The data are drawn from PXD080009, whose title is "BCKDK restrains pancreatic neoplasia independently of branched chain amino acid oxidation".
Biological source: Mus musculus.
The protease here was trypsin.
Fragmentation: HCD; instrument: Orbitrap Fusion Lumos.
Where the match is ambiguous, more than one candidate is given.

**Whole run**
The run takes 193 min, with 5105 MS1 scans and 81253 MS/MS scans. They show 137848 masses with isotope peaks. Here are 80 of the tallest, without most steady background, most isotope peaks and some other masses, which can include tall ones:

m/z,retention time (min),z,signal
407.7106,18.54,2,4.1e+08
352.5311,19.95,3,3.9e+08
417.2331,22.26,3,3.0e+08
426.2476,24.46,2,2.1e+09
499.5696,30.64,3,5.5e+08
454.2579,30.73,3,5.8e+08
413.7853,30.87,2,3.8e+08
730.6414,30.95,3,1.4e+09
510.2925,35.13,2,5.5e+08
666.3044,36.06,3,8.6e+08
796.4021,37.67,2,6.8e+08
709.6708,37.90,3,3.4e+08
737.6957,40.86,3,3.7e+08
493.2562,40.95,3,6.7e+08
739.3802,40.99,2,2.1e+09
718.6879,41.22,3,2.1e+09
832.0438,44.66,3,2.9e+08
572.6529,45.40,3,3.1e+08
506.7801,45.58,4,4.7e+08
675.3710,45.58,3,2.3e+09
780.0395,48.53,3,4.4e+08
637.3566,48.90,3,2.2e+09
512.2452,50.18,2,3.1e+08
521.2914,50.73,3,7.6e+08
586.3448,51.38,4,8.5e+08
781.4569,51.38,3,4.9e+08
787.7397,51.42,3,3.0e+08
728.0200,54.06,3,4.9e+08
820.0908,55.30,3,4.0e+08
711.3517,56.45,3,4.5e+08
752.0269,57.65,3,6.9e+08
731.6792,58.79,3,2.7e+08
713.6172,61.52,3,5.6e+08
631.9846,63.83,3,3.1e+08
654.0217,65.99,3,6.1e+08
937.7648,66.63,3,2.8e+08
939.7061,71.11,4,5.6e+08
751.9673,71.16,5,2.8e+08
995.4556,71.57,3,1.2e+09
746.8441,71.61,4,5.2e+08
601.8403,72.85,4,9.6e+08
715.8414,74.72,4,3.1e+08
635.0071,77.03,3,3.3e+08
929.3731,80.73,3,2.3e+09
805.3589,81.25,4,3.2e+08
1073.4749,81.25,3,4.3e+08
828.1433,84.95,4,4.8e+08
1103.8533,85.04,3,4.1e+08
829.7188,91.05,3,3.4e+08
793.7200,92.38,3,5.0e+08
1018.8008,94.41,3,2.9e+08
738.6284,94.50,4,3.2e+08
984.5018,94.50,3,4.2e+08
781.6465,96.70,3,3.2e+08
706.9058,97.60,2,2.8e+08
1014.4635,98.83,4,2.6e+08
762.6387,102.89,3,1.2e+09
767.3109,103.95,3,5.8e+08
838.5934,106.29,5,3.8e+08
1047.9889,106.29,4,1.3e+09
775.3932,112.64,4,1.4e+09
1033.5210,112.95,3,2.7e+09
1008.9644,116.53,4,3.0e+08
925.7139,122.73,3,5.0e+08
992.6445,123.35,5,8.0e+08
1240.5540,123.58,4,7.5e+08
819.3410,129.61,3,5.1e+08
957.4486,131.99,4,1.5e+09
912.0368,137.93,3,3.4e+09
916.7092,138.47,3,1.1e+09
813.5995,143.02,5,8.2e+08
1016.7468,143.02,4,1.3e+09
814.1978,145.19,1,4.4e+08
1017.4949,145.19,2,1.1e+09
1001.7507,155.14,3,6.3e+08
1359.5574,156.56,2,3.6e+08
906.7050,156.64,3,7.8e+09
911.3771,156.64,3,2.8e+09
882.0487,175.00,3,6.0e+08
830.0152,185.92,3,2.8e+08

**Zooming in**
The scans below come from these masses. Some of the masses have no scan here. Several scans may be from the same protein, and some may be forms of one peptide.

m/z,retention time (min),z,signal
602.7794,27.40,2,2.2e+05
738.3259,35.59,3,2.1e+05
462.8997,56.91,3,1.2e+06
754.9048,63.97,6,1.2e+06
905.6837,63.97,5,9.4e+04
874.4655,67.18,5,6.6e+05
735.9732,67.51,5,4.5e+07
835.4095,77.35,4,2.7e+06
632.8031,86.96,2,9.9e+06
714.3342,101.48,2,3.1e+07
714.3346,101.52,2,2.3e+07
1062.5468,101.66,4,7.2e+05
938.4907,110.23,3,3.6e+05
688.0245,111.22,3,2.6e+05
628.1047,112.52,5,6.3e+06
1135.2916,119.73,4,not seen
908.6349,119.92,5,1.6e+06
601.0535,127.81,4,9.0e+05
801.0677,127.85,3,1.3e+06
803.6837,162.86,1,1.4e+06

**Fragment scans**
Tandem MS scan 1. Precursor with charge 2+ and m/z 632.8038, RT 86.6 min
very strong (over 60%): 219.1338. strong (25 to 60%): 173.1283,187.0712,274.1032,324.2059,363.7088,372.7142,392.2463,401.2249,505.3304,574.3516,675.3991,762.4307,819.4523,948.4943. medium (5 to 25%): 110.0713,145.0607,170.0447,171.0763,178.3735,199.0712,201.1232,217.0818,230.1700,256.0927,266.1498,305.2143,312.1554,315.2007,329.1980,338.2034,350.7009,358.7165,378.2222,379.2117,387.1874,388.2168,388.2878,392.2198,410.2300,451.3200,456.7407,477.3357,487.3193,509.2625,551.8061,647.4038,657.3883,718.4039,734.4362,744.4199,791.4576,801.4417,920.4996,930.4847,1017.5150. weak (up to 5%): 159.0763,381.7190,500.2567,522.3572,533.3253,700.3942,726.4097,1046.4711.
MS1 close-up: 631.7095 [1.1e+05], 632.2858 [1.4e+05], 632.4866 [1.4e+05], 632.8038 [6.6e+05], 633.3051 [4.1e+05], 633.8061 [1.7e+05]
Fragment ions:
219.13 y2 +SL
392.25 b1 +[TMTpro]-S
505.33 b2 +L
1046.47 b7
201.12 y2-18
387.19 y4-18
487.32 b2-18
574.35 b3-98
675.40 b4-98
762.43 b5-98
819.45 b6-98
948.49 b7-98
477.34 a2
256.09 int. SGE-18
274.10 int. SGE
305.21 whole tag
Rank 1: [TMTpro]-SLS[Phospho]TSGESL
How sure: 0.85
Close rivals: [TMTpro]-SLST[Phospho]SGESL (0.10)
The doubt is over which residue is modified.

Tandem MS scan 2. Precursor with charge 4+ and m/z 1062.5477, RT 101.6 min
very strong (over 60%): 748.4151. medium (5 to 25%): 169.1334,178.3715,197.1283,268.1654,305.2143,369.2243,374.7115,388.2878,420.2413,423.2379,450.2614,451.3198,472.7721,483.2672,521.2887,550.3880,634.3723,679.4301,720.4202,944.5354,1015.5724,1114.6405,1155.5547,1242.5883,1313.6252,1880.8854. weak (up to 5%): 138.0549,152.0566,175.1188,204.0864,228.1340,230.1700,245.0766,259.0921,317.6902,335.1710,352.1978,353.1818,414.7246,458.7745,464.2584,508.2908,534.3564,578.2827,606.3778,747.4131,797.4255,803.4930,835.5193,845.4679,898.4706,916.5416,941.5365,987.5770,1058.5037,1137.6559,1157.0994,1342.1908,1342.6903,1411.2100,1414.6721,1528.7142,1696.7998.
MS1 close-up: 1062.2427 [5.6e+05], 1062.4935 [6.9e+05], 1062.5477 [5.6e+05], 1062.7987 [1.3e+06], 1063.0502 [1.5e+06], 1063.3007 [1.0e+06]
Fragment ions:
175.12 y1 +R
369.22 y3 +PP
483.27 y4 +N
797.43 y7 +SNI
898.47 y8 +T
1058.50 y9 +C[Carbamidomethyl]
1155.55 y10 +P
578.28 y10^2
1242.59 y11 +S
1313.63 y12 +A
1414.67 y13 +T
1528.71 y14 +N
1696.80 y16 +PA
1880.89 y18 +PS
1157.10 y19^2 +K[TMTpro]
1342.19 y23^2
420.24 b1 +[TMTpro]-D
521.29 b2 +T
634.37 b3 +L
748.42 b4 +N
845.47 b5 +P
944.54 b6 +V
1015.57 b7 +A
1114.64 b8 +V
352.20 y3-17
606.38 a3
720.42 a4
916.54 a6
987.58 a7
169.13 int. PV-28
197.13 int. PV
228.13 int. LN
268.17 int. PVA
353.18 int. PSPA
534.36 int. TK[TMTpro]
803.49 int. PTATK[TMTpro]
305.21 whole tag
1342.69 y23^2+i
Rank 1: [TMTpro]-DTLNPVAVPVSS[Phospho]PTATK[TMTpro]PSPANTASPC[Carbamidomethyl]TSNINPPR
How sure: 0.80
Close rivals: [TMTpro]-DTLNPVAVPVS[Phospho]SPTATK[TMTpro]PSPANTASPC[Carbamidomethyl]TSNINPPR (0.15)
The doubt is over which residue is modified.

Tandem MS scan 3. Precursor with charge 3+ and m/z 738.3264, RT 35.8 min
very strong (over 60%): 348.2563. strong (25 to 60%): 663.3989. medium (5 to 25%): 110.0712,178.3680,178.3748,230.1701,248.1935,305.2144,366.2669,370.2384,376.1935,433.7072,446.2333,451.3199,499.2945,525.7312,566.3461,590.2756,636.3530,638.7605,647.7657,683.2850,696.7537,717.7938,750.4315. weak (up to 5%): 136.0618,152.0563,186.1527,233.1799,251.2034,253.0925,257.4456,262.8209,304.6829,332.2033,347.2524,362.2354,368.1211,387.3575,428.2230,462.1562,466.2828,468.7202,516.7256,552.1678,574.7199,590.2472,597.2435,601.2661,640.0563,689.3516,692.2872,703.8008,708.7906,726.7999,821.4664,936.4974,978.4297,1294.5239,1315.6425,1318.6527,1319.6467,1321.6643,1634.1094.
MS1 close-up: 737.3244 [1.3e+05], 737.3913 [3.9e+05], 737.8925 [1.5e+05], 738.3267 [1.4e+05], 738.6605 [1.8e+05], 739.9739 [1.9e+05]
Fragment ions:
451.32 y1 +K[TMTpro]
566.35 y2 +D
663.40 y3 +P
332.20 y3^2
750.43 y4 +S
821.47 y5 +A
936.50 y6 +D
362.24 b1 +[TMTpro]-G
499.29 b2 +H
636.35 b3 +H
376.19 b4^2 +D
433.71 b5^2 +D
574.72 b7^2 +S[Phospho]D
696.75 b9^2 +ED
525.73 b7-98^2
590.25 b8-98^2
1294.52 b9-98
647.77 b9-98^2
683.29 b10-98^2
726.80 b11-98^2
253.09 int. HD
368.12 int. HDD
110.07 Imm-H
305.21 whole tag
Rank 1: [TMTpro]-GHHDDS[Phospho]DEDASPDK[TMTpro]
How sure: 0.99

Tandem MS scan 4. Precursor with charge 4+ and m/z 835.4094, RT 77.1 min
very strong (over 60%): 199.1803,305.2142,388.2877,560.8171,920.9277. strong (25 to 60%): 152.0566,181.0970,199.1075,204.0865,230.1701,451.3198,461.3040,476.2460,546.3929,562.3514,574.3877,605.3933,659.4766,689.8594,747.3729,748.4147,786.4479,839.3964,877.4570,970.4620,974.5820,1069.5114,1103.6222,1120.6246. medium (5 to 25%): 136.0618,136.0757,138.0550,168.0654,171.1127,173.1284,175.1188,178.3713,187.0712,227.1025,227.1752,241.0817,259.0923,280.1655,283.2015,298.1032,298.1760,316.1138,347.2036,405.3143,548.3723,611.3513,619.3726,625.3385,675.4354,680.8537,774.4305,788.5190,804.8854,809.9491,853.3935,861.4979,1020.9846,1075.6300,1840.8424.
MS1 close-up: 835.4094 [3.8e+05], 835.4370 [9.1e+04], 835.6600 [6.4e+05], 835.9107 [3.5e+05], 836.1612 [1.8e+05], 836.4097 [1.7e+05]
Fragment ions: none
Rank 1: none found

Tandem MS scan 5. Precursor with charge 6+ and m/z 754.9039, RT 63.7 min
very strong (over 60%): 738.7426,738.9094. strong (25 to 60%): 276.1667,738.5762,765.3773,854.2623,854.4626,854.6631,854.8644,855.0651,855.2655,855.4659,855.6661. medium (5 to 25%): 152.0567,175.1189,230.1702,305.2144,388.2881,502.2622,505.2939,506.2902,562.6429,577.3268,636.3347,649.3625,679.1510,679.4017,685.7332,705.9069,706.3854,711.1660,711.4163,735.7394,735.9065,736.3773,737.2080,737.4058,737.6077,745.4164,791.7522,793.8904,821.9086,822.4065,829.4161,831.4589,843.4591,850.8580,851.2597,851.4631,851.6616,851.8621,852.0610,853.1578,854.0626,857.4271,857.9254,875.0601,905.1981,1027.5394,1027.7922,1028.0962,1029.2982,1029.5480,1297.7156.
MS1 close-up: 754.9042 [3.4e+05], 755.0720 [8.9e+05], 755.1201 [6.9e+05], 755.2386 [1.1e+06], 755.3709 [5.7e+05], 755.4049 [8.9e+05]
Fragment ions:
175.12 y1 +R
276.17 y2 +T
502.26 y4 +PE
1297.72 y8
649.36 y8^2
1028.10 y12^2
685.73 y12^3
905.20 y15^3 +PEK[TMTpro]
506.29 b2 +[TMTpro]-SN
577.33 b3 +A
745.42 b5-98
736.38 b11-98^2
821.91 b13-98^2
857.43 b14-98^2
738.58 precursor-98^6
305.21 whole tag
738.74 precursor-98^6+i
738.91 precursor-98^6+2i
822.41 b13-98^2+i
857.93 b14-98^2+i
Rank 1: [TMTpro]-SNAVS[Phospho]PTRNEENGAPEK[TMTpro]PVEK[TMTpro]PHEK[TMTpro]PETR
How sure: 0.85

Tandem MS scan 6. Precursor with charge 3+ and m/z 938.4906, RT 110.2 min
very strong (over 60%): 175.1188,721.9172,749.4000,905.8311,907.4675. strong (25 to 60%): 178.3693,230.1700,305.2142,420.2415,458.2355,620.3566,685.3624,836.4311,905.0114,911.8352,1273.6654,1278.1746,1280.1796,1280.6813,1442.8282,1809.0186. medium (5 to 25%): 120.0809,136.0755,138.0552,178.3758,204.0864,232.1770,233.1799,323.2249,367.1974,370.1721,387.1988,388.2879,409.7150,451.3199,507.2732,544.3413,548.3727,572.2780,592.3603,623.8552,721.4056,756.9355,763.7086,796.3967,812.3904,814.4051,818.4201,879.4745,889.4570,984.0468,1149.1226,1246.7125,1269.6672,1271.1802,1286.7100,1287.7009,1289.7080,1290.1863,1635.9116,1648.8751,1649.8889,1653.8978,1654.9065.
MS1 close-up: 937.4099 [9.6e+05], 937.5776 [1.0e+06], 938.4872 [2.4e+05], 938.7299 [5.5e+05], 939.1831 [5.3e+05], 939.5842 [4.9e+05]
Fragment ions:
175.12 y1 +R
387.20 y3 +PD
458.24 y4 +A
572.28 y5 +N
685.36 y6 +L
814.41 y7 +E
1246.71 y8 +K[TMTpro]
623.86 y8^2
1442.83 y10 +PV
721.92 y10^2
420.24 b1 +[TMTpro]-D
507.27 b2 +S
620.36 b3 +L
749.40 b4 +E
836.43 b5 +S
907.47 b6 +A
370.17 y3-17
796.40 y7-18
1809.02 y14-98
905.01 y14-98^2
984.05 y16-98^2
818.42 b5-18
889.46 b6-18
1273.67 b10-98
1271.18 b19-98^2
592.36 a3
721.41 a4
879.47 a6
905.83 precursor-98^3
305.21 whole tag
Rank 1: [TMTpro]-DSLESAPSLS[Phospho]PVK[TMTpro]ELNAPDR
How sure: 0.70
Close rivals: [TMTpro]-DSLESAPS[Phospho]LSPVK[TMTpro]ELNAPDR (0.30)
The doubt is over which residue is modified.

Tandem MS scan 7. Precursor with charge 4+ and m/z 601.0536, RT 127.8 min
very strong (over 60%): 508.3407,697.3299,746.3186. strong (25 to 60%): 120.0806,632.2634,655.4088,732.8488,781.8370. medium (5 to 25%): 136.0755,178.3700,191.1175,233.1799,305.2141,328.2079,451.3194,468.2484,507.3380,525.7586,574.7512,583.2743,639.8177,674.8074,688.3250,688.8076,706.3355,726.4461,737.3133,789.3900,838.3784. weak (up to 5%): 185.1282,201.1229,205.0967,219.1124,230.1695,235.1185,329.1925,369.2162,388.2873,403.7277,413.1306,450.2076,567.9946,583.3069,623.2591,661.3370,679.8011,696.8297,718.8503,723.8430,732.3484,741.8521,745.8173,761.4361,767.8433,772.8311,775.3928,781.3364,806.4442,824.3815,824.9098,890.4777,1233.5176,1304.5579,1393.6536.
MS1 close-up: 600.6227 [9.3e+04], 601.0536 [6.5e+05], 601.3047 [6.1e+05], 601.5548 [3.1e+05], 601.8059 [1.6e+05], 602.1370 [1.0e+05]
Fragment ions:
451.32 y1 +K[TMTpro]
508.34 y2 +G
655.41 y3 +F
328.21 y3^2
726.45 y4 +A
369.22 b3^2 +[TMTpro]-RFE
574.75 b6^2 +S[Phospho]ED
632.26 b7^2 +D
688.81 b8^2 +I
746.32 b9^2 +D
781.84 b10^2 +A
838.38 b11^2 +L
824.38 y12-17^2
806.44 b4-98
403.73 b4-98^2
468.25 b5-98^2
525.76 b6-98^2
583.27 b7-98^2
623.26 b7-18^2
639.82 b8-98^2
679.80 b8-18^2
1393.65 b9-98
697.33 b9-98^2
737.31 b9-18^2
732.85 b10-98^2
772.83 b10-18^2
789.39 b11-98^2
824.91 b12-98^2
185.13 int. AL
191.12 int. AF-28
205.10 int. FG
219.11 int. AF
120.08 Imm-F
305.21 whole tag
Rank 1: [TMTpro]-RFES[Phospho]EDDIDALAFGK[TMTpro]
How sure: 0.99

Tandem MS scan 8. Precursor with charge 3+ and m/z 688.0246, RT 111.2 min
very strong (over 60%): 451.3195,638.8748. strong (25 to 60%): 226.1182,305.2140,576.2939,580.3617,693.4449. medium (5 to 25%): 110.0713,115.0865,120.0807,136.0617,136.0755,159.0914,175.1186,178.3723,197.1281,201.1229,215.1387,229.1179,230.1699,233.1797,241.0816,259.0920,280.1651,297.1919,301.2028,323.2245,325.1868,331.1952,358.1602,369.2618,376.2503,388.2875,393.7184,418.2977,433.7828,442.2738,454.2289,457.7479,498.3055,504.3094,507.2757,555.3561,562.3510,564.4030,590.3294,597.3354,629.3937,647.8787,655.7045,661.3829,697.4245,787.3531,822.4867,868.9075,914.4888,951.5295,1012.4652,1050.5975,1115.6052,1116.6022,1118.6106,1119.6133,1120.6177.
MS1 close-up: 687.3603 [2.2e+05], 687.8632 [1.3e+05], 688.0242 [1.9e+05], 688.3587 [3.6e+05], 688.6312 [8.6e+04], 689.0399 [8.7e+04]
Fragment ions:
451.32 y1 +K[TMTpro]
580.36 y2 +E
693.44 y3 +L
822.49 y4 +E
951.53 y5 +E
1050.60 y6 +V
507.28 b2 +[TMTpro]-SD
787.35 b4 +S[Phospho]L
1012.47 b6 +PQ
562.35 y2-18
576.29 b3-98
914.49 b6-98
325.19 int. PQV
358.16 int. VEE
454.23 int. PQVE
305.21 whole tag
Rank 1: [TMTpro]-SDS[Phospho]LPQVEELEK[TMTpro]
How sure: 0.95

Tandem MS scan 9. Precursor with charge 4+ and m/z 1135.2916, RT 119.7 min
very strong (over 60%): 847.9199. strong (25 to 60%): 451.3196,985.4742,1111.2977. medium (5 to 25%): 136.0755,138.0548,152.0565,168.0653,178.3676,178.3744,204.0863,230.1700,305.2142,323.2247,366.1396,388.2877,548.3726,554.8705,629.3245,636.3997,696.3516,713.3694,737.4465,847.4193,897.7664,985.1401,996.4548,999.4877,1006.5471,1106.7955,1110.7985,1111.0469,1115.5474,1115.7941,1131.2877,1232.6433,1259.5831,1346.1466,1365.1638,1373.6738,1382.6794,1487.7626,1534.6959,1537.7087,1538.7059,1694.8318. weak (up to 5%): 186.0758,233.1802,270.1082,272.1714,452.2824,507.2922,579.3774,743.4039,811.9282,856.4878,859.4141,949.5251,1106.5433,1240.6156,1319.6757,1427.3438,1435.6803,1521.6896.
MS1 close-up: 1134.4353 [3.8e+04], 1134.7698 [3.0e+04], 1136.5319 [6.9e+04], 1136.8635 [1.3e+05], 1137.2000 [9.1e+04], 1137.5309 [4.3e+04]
Fragment ions:
451.32 y1 +K[TMTpro]
579.38 y2 +Q
636.40 y3 +G
737.45 y4 +T
949.53 y6 +PD
1006.55 y7 +G
1232.64 y9 +PE
1319.68 y10 +S
1487.76 y12 +PA
452.28 b1 +[TMTpro]-F
696.35 b3 +ED
859.41 b4 +Y
629.32 b7^2 +LRE
713.37 b9^2 +PA
1694.83 b12 +PGD
847.92 b12^2
1373.67 y11-17
1115.55 y18-17^2
1240.62 b7-17
996.45 b15-17^2
1110.80 precursor-98^4
270.11 int. PGD
136.08 Imm-Y
305.21 whole tag
1111.05 precursor-98^4+i
1111.30 precursor-98^4+2i
Rank 1: [TMTpro]-FEDYLREPAPGDPGC[Carbamidomethyl]GPEELRPPS[Phospho]PASPEGPDTGQK[TMTpro]
How sure: 0.85

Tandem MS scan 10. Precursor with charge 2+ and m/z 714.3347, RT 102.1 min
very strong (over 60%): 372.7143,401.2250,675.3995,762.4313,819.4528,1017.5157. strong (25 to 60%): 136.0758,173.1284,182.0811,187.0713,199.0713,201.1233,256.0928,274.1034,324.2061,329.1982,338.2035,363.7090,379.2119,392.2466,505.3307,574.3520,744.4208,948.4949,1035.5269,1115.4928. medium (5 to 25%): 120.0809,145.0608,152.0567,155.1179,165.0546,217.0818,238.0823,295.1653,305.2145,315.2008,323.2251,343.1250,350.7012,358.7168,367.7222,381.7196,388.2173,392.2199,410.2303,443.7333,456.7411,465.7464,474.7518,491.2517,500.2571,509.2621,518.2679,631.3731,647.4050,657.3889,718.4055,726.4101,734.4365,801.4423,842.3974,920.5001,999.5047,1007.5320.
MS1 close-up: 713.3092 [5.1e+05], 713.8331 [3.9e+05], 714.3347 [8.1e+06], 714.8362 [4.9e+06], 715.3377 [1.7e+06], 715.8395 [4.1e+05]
Fragment ions:
182.08 y1 +Y
295.17 y2 +L
392.25 b1 +[TMTpro]-S
505.33 b2 +L
574.35 b3-98
675.40 b4-98
762.43 b5-98
842.40 b5-18
819.45 b6-98
948.49 b7-98
1035.53 b8-98
1115.49 b8-18
256.09 int. SGE-18
274.10 int. SGE
136.08 Imm-Y
305.21 whole tag
Rank 1: [TMTpro]-SLS[Phospho]TSGESLY
How sure: 0.95

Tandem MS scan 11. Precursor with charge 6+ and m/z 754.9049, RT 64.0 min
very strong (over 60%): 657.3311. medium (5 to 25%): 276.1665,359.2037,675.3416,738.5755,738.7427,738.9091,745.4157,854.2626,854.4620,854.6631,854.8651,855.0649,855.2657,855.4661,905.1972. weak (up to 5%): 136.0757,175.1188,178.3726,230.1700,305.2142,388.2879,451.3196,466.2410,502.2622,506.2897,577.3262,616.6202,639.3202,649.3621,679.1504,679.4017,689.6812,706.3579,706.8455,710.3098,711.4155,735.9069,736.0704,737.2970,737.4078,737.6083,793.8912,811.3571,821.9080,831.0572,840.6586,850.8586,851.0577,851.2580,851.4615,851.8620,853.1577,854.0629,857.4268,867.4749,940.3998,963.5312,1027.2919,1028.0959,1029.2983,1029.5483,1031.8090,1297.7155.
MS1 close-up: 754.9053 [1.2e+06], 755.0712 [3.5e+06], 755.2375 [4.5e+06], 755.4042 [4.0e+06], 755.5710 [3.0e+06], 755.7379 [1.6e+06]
The same precursor as scan 5 and at about the same time. Shared peaks include that scan's b3, y1, y2, y4, y8, y8^2, y12^2 and y15^3.
Fragment ions:
175.12 y1 +R
276.17 y2 +T
502.26 y4 +PE
1297.72 y8
649.36 y8^2
1028.10 y12^2
905.20 y15^3 +PEK[TMTpro]
506.29 b2 +[TMTpro]-SN
577.33 b3 +A
745.42 b5-98
821.91 b13-98^2
857.43 b14-98^2
738.58 precursor-98^6
305.21 whole tag
738.74 precursor-98^6+i
738.91 precursor-98^6+2i
Rank 1: [TMTpro]-SNAVS[Phospho]PTRNEENGAPEK[TMTpro]PVEK[TMTpro]PHEK[TMTpro]PETR
How sure: 0.85

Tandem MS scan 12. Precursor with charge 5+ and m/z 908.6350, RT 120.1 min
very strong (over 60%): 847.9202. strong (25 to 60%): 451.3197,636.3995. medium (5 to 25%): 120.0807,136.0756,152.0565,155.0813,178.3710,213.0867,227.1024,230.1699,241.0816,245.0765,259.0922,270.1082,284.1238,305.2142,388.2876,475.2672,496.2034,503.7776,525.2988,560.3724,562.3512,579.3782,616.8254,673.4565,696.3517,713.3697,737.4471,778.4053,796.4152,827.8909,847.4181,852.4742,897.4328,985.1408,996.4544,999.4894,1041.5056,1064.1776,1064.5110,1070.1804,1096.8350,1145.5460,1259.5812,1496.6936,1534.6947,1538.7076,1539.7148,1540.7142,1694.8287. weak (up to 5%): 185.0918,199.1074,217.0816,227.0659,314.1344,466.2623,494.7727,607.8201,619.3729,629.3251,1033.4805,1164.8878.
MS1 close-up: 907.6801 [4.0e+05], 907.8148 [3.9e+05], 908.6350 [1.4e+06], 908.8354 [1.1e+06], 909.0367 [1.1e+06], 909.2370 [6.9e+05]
Fragment ions:
451.32 y1 +K[TMTpro]
579.38 y2 +Q
636.40 y3 +G
737.45 y4 +T
852.47 y5 +D
475.27 y6^2 +P
503.78 y7^2 +G
616.83 y9^2 +PE
827.89 y13^2
696.35 b3 +[TMTpro]-FED
629.33 b7^2
713.37 b9^2 +PA
1694.83 b12 +PGD
847.92 b12^2
1033.48 b16^2
897.43 b21^3
562.35 y2-17
619.37 y3-17
466.26 y6-18^2
494.77 y7-18^2
607.82 y9-18^2
996.45 b15-17^2
155.08 int. PG
185.09 int. PS
199.11 int. EP-28
213.09 int. DP
217.08 int. DT
227.07 int. ED-18
227.10 int. EP
241.08 int. EE-18
245.08 int. ED
259.09 int. EE
270.11 int. PGD
284.12 int. GPE
314.13 int. PDT
496.20 int. PEGPD
120.08 Imm-F
136.08 Imm-Y
305.21 whole tag
Rank 1: [TMTpro]-FEDYLREPAPGDPGC[Carbamidomethyl]GPEELRPPSPAS[Phospho]PEGPDTGQK[TMTpro] at M+1
How sure: 0.50
Close rivals: [TMTpro]-FEDYLREPAPGDPGC[Carbamidomethyl]GPEELRPPS[Phospho]PASPEGPDTGQK[TMTpro] at M+1 (0.40)
The doubt is over which residue is modified.

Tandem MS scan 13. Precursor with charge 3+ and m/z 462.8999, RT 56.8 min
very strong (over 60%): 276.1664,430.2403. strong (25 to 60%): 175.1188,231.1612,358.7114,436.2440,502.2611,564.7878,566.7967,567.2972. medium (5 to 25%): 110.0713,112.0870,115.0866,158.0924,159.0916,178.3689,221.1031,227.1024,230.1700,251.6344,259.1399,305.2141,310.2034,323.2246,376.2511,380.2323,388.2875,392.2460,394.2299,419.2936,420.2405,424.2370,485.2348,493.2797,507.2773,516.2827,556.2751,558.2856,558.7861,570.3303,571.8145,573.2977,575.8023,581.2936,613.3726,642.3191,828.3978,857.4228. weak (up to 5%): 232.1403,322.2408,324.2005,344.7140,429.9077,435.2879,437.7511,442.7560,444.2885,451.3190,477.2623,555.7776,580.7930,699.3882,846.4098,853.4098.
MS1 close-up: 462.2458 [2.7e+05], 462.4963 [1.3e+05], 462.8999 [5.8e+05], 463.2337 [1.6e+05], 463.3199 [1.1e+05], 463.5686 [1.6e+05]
Fragment ions:
175.12 y1 +R
276.17 y2 +T
502.26 y4 +PE
251.63 y4^2
573.30 y5 +A
231.16 b1^2 +[TMTpro]-R
324.20 b2^2 +W
158.09 y1-17
259.14 y2-17
485.23 y4-17
642.32 y6-98
828.40 y7-98
358.71 b3-98^2
394.23 b4-98^2
442.76 b5-98^2
507.28 b6-98^2
430.24 precursor-98^3
227.10 int. PE
112.09 Imm-R-17
159.09 Imm-W
305.21 whole tag
Rank 1: [TMTpro]-RWS[Phospho]APETR
How sure: 0.99

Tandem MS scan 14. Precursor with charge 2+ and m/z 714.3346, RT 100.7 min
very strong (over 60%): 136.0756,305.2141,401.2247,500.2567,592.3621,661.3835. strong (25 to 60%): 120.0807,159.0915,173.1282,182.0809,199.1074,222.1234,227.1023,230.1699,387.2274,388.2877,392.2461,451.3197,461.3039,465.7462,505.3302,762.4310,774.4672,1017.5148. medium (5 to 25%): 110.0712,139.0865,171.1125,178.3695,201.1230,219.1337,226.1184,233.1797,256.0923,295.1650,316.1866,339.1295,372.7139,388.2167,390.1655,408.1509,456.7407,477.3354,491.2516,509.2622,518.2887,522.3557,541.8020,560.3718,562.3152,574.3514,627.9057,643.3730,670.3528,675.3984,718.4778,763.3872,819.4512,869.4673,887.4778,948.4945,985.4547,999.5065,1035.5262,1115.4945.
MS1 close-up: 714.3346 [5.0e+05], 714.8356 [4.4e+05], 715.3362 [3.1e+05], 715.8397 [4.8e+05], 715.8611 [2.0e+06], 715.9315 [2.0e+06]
Same precursor as scan 10. A modification may sit on another residue here, which would move the fragments between the two sites. Shared peaks include that scan's b1, b2, y1 and y2.
Fragment ions:
182.08 y1 +Y
295.17 y2 +L
392.25 b1 +[TMTpro]-S
505.33 b2 +L
592.36 b3 +S
574.35 b3-18
675.40 b4-18
762.43 b5-98
819.45 b6-98
948.49 b7-98
1035.53 b8-98
1115.49 b8-18
477.34 a2
136.08 Imm-Y
305.21 whole tag
Rank 1: [TMTpro]-SLSTS[Phospho]GESLY
How sure: 0.50
Close rivals: [TMTpro]-SLST[Phospho]SGESLY (0.40); [TMTpro]-SLS[Phospho]TSGESLY (0.05)
The doubt is over which residue is modified.

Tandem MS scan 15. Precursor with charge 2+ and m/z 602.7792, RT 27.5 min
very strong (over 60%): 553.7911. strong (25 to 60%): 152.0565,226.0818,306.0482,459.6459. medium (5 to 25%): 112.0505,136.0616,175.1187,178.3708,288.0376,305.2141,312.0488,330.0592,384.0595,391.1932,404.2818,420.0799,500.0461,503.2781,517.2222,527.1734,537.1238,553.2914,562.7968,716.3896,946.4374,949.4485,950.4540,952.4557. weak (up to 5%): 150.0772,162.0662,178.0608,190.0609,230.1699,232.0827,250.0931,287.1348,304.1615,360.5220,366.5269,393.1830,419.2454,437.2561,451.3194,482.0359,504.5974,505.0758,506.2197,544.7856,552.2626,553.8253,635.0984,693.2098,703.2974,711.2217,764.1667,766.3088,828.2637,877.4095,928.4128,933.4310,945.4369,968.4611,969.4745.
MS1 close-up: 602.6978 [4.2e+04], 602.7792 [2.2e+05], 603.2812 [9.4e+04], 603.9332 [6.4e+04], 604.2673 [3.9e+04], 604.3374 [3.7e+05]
Fragment ions:
175.12 y1 +R
304.16 y2 +E
391.19 y3 +S
506.22 y4 +D
404.28 b1 +[TMTpro]-V
287.13 y2-17
703.30 y6-98
716.39 b4-98
553.79 precursor-98^2
305.21 whole tag
Rank 1: [TMTpro]-VQS[Phospho]DSER
How sure: 0.99

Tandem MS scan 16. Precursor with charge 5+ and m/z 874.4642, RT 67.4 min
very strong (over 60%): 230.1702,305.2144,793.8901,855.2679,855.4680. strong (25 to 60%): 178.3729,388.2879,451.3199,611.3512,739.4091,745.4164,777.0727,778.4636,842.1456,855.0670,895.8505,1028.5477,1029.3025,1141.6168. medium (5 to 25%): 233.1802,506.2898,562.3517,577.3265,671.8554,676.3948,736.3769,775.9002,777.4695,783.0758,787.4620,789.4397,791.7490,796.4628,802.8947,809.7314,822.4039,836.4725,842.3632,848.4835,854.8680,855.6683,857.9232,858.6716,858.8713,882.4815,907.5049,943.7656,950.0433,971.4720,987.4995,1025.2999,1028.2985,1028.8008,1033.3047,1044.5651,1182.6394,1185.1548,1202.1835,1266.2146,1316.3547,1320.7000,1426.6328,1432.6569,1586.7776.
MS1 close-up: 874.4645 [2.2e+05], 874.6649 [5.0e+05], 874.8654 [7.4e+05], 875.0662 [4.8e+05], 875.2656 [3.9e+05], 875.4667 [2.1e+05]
Relative to scan 5, the neutral mass is about 156.10 Da lighter. The peaks in common include that scan's b2 and b3. Shifted by that mass, divided by the ion's charge: scan 5's y8 to 1141.62 (y7 here), y12^2 to 950.04 (y11^2 here).
Fragment ions:
778.46 y4
907.50 y5 +E
1044.57 y6 +H
1141.62 y7 +P
787.46 y8^2 +K[TMTpro]
950.04 y11^2 +PVE
895.85 y16^3
506.29 b2 +[TMTpro]-SN
577.33 b3 +A
676.39 b4 +V
745.42 b5-98
671.86 b10-98^2
736.38 b11-98^2
854.87 precursor-98^5
796.46 int. EK[TMTpro]PH
305.21 whole tag
855.07 precursor-98^5+i
855.27 precursor-98^5+2i
855.47 precursor-98^5+3i
Rank 1: [TMTpro]-SNAVS[Phospho]PTRNEENGAPEK[TMTpro]PVEK[TMTpro]PHEK[TMTpro]PET
How sure: 0.90

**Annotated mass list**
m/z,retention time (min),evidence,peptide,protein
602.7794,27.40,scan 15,[TMTpro]-VQS[Phospho]DSER,Cep350
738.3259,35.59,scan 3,[TMTpro]-GHHDDS[Phospho]DEDASPDK[TMTpro],Cep350
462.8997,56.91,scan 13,[TMTpro]-RWS[Phospho]APETR,Atxn1
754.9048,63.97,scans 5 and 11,[TMTpro]-SNAVS[Phospho]PTRNEENGAPEK[TMTpro]PVEK[TMTpro]PHEK[TMTpro]PETR,Larp4
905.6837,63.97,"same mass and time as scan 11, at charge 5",[TMTpro]-SNAVS[Phospho]PTRNEENGAPEK[TMTpro]PVEK[TMTpro]PHEK[TMTpro]PETR,Larp4
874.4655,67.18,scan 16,[TMTpro]-SNAVS[Phospho]PTRNEENGAPEK[TMTpro]PVEK[TMTpro]PHEK[TMTpro]PET,Larp4
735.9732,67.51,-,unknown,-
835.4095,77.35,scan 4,unknown,-
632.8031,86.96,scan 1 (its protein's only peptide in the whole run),[TMTpro]-SLS[Phospho]TSGESL (site uncertain),Dnajc5 (rests on one peptide)
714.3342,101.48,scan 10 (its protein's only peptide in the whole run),[TMTpro]-SLS[Phospho]TSGESLY,Dnajc5 (rests on one peptide)
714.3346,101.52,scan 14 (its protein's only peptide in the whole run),[TMTpro]-SLSTS[Phospho]GESLY (site uncertain),Dnajc5 (rests on one peptide)
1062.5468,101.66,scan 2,[TMTpro]-DTLNPVAVPVSS[Phospho]PTATK[TMTpro]PSPANTASPC[Carbamidomethyl]TSNINPPR (site uncertain),Larp4
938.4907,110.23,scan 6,[TMTpro]-DSLESAPSLS[Phospho]PVK[TMTpro]ELNAPDR (site uncertain),Cep350
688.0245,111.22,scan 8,[TMTpro]-SDS[Phospho]LPQVEELEK[TMTpro],Ssh1
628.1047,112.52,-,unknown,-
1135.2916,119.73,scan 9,[TMTpro]-FEDYLREPAPGDPGC[Carbamidomethyl]GPEELRPPS[Phospho]PASPEGPDTGQK[TMTpro],Oxr1
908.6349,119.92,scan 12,[TMTpro]-FEDYLREPAPGDPGC[Carbamidomethyl]GPEELRPPSPAS[Phospho]PEGPDTGQK[TMTpro] at M+1 (site uncertain),Oxr1
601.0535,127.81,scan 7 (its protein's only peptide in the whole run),[TMTpro]-RFES[Phospho]EDDIDALAFGK[TMTpro],Stab2 (rests on one peptide)
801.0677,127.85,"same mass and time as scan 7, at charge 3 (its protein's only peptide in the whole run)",[TMTpro]-RFES[Phospho]EDDIDALAFGK[TMTpro],Stab2 (rests on one peptide)
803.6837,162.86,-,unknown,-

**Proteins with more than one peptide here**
- Scans 1, 10 and 14: 2 peptides of DnaJ homolog subfamily C member 5 (Dnajc5, P60904). These scans cover residues 8-17 of its 198 residues.
- Scans 2, 5, 11 and 16: 3 peptides of La-related protein 4 (Larp4, Q8BWW4). These scans cover residues 568-602 and 638-666 of its 719 residues.
- Scans 3, 6 and 15: 3 peptides of Centrosome-associated protein 350 (Cep350, E9Q309). These scans cover residues 1198-1204, 1636-1649 and 2212-2231 of its 3095 residues.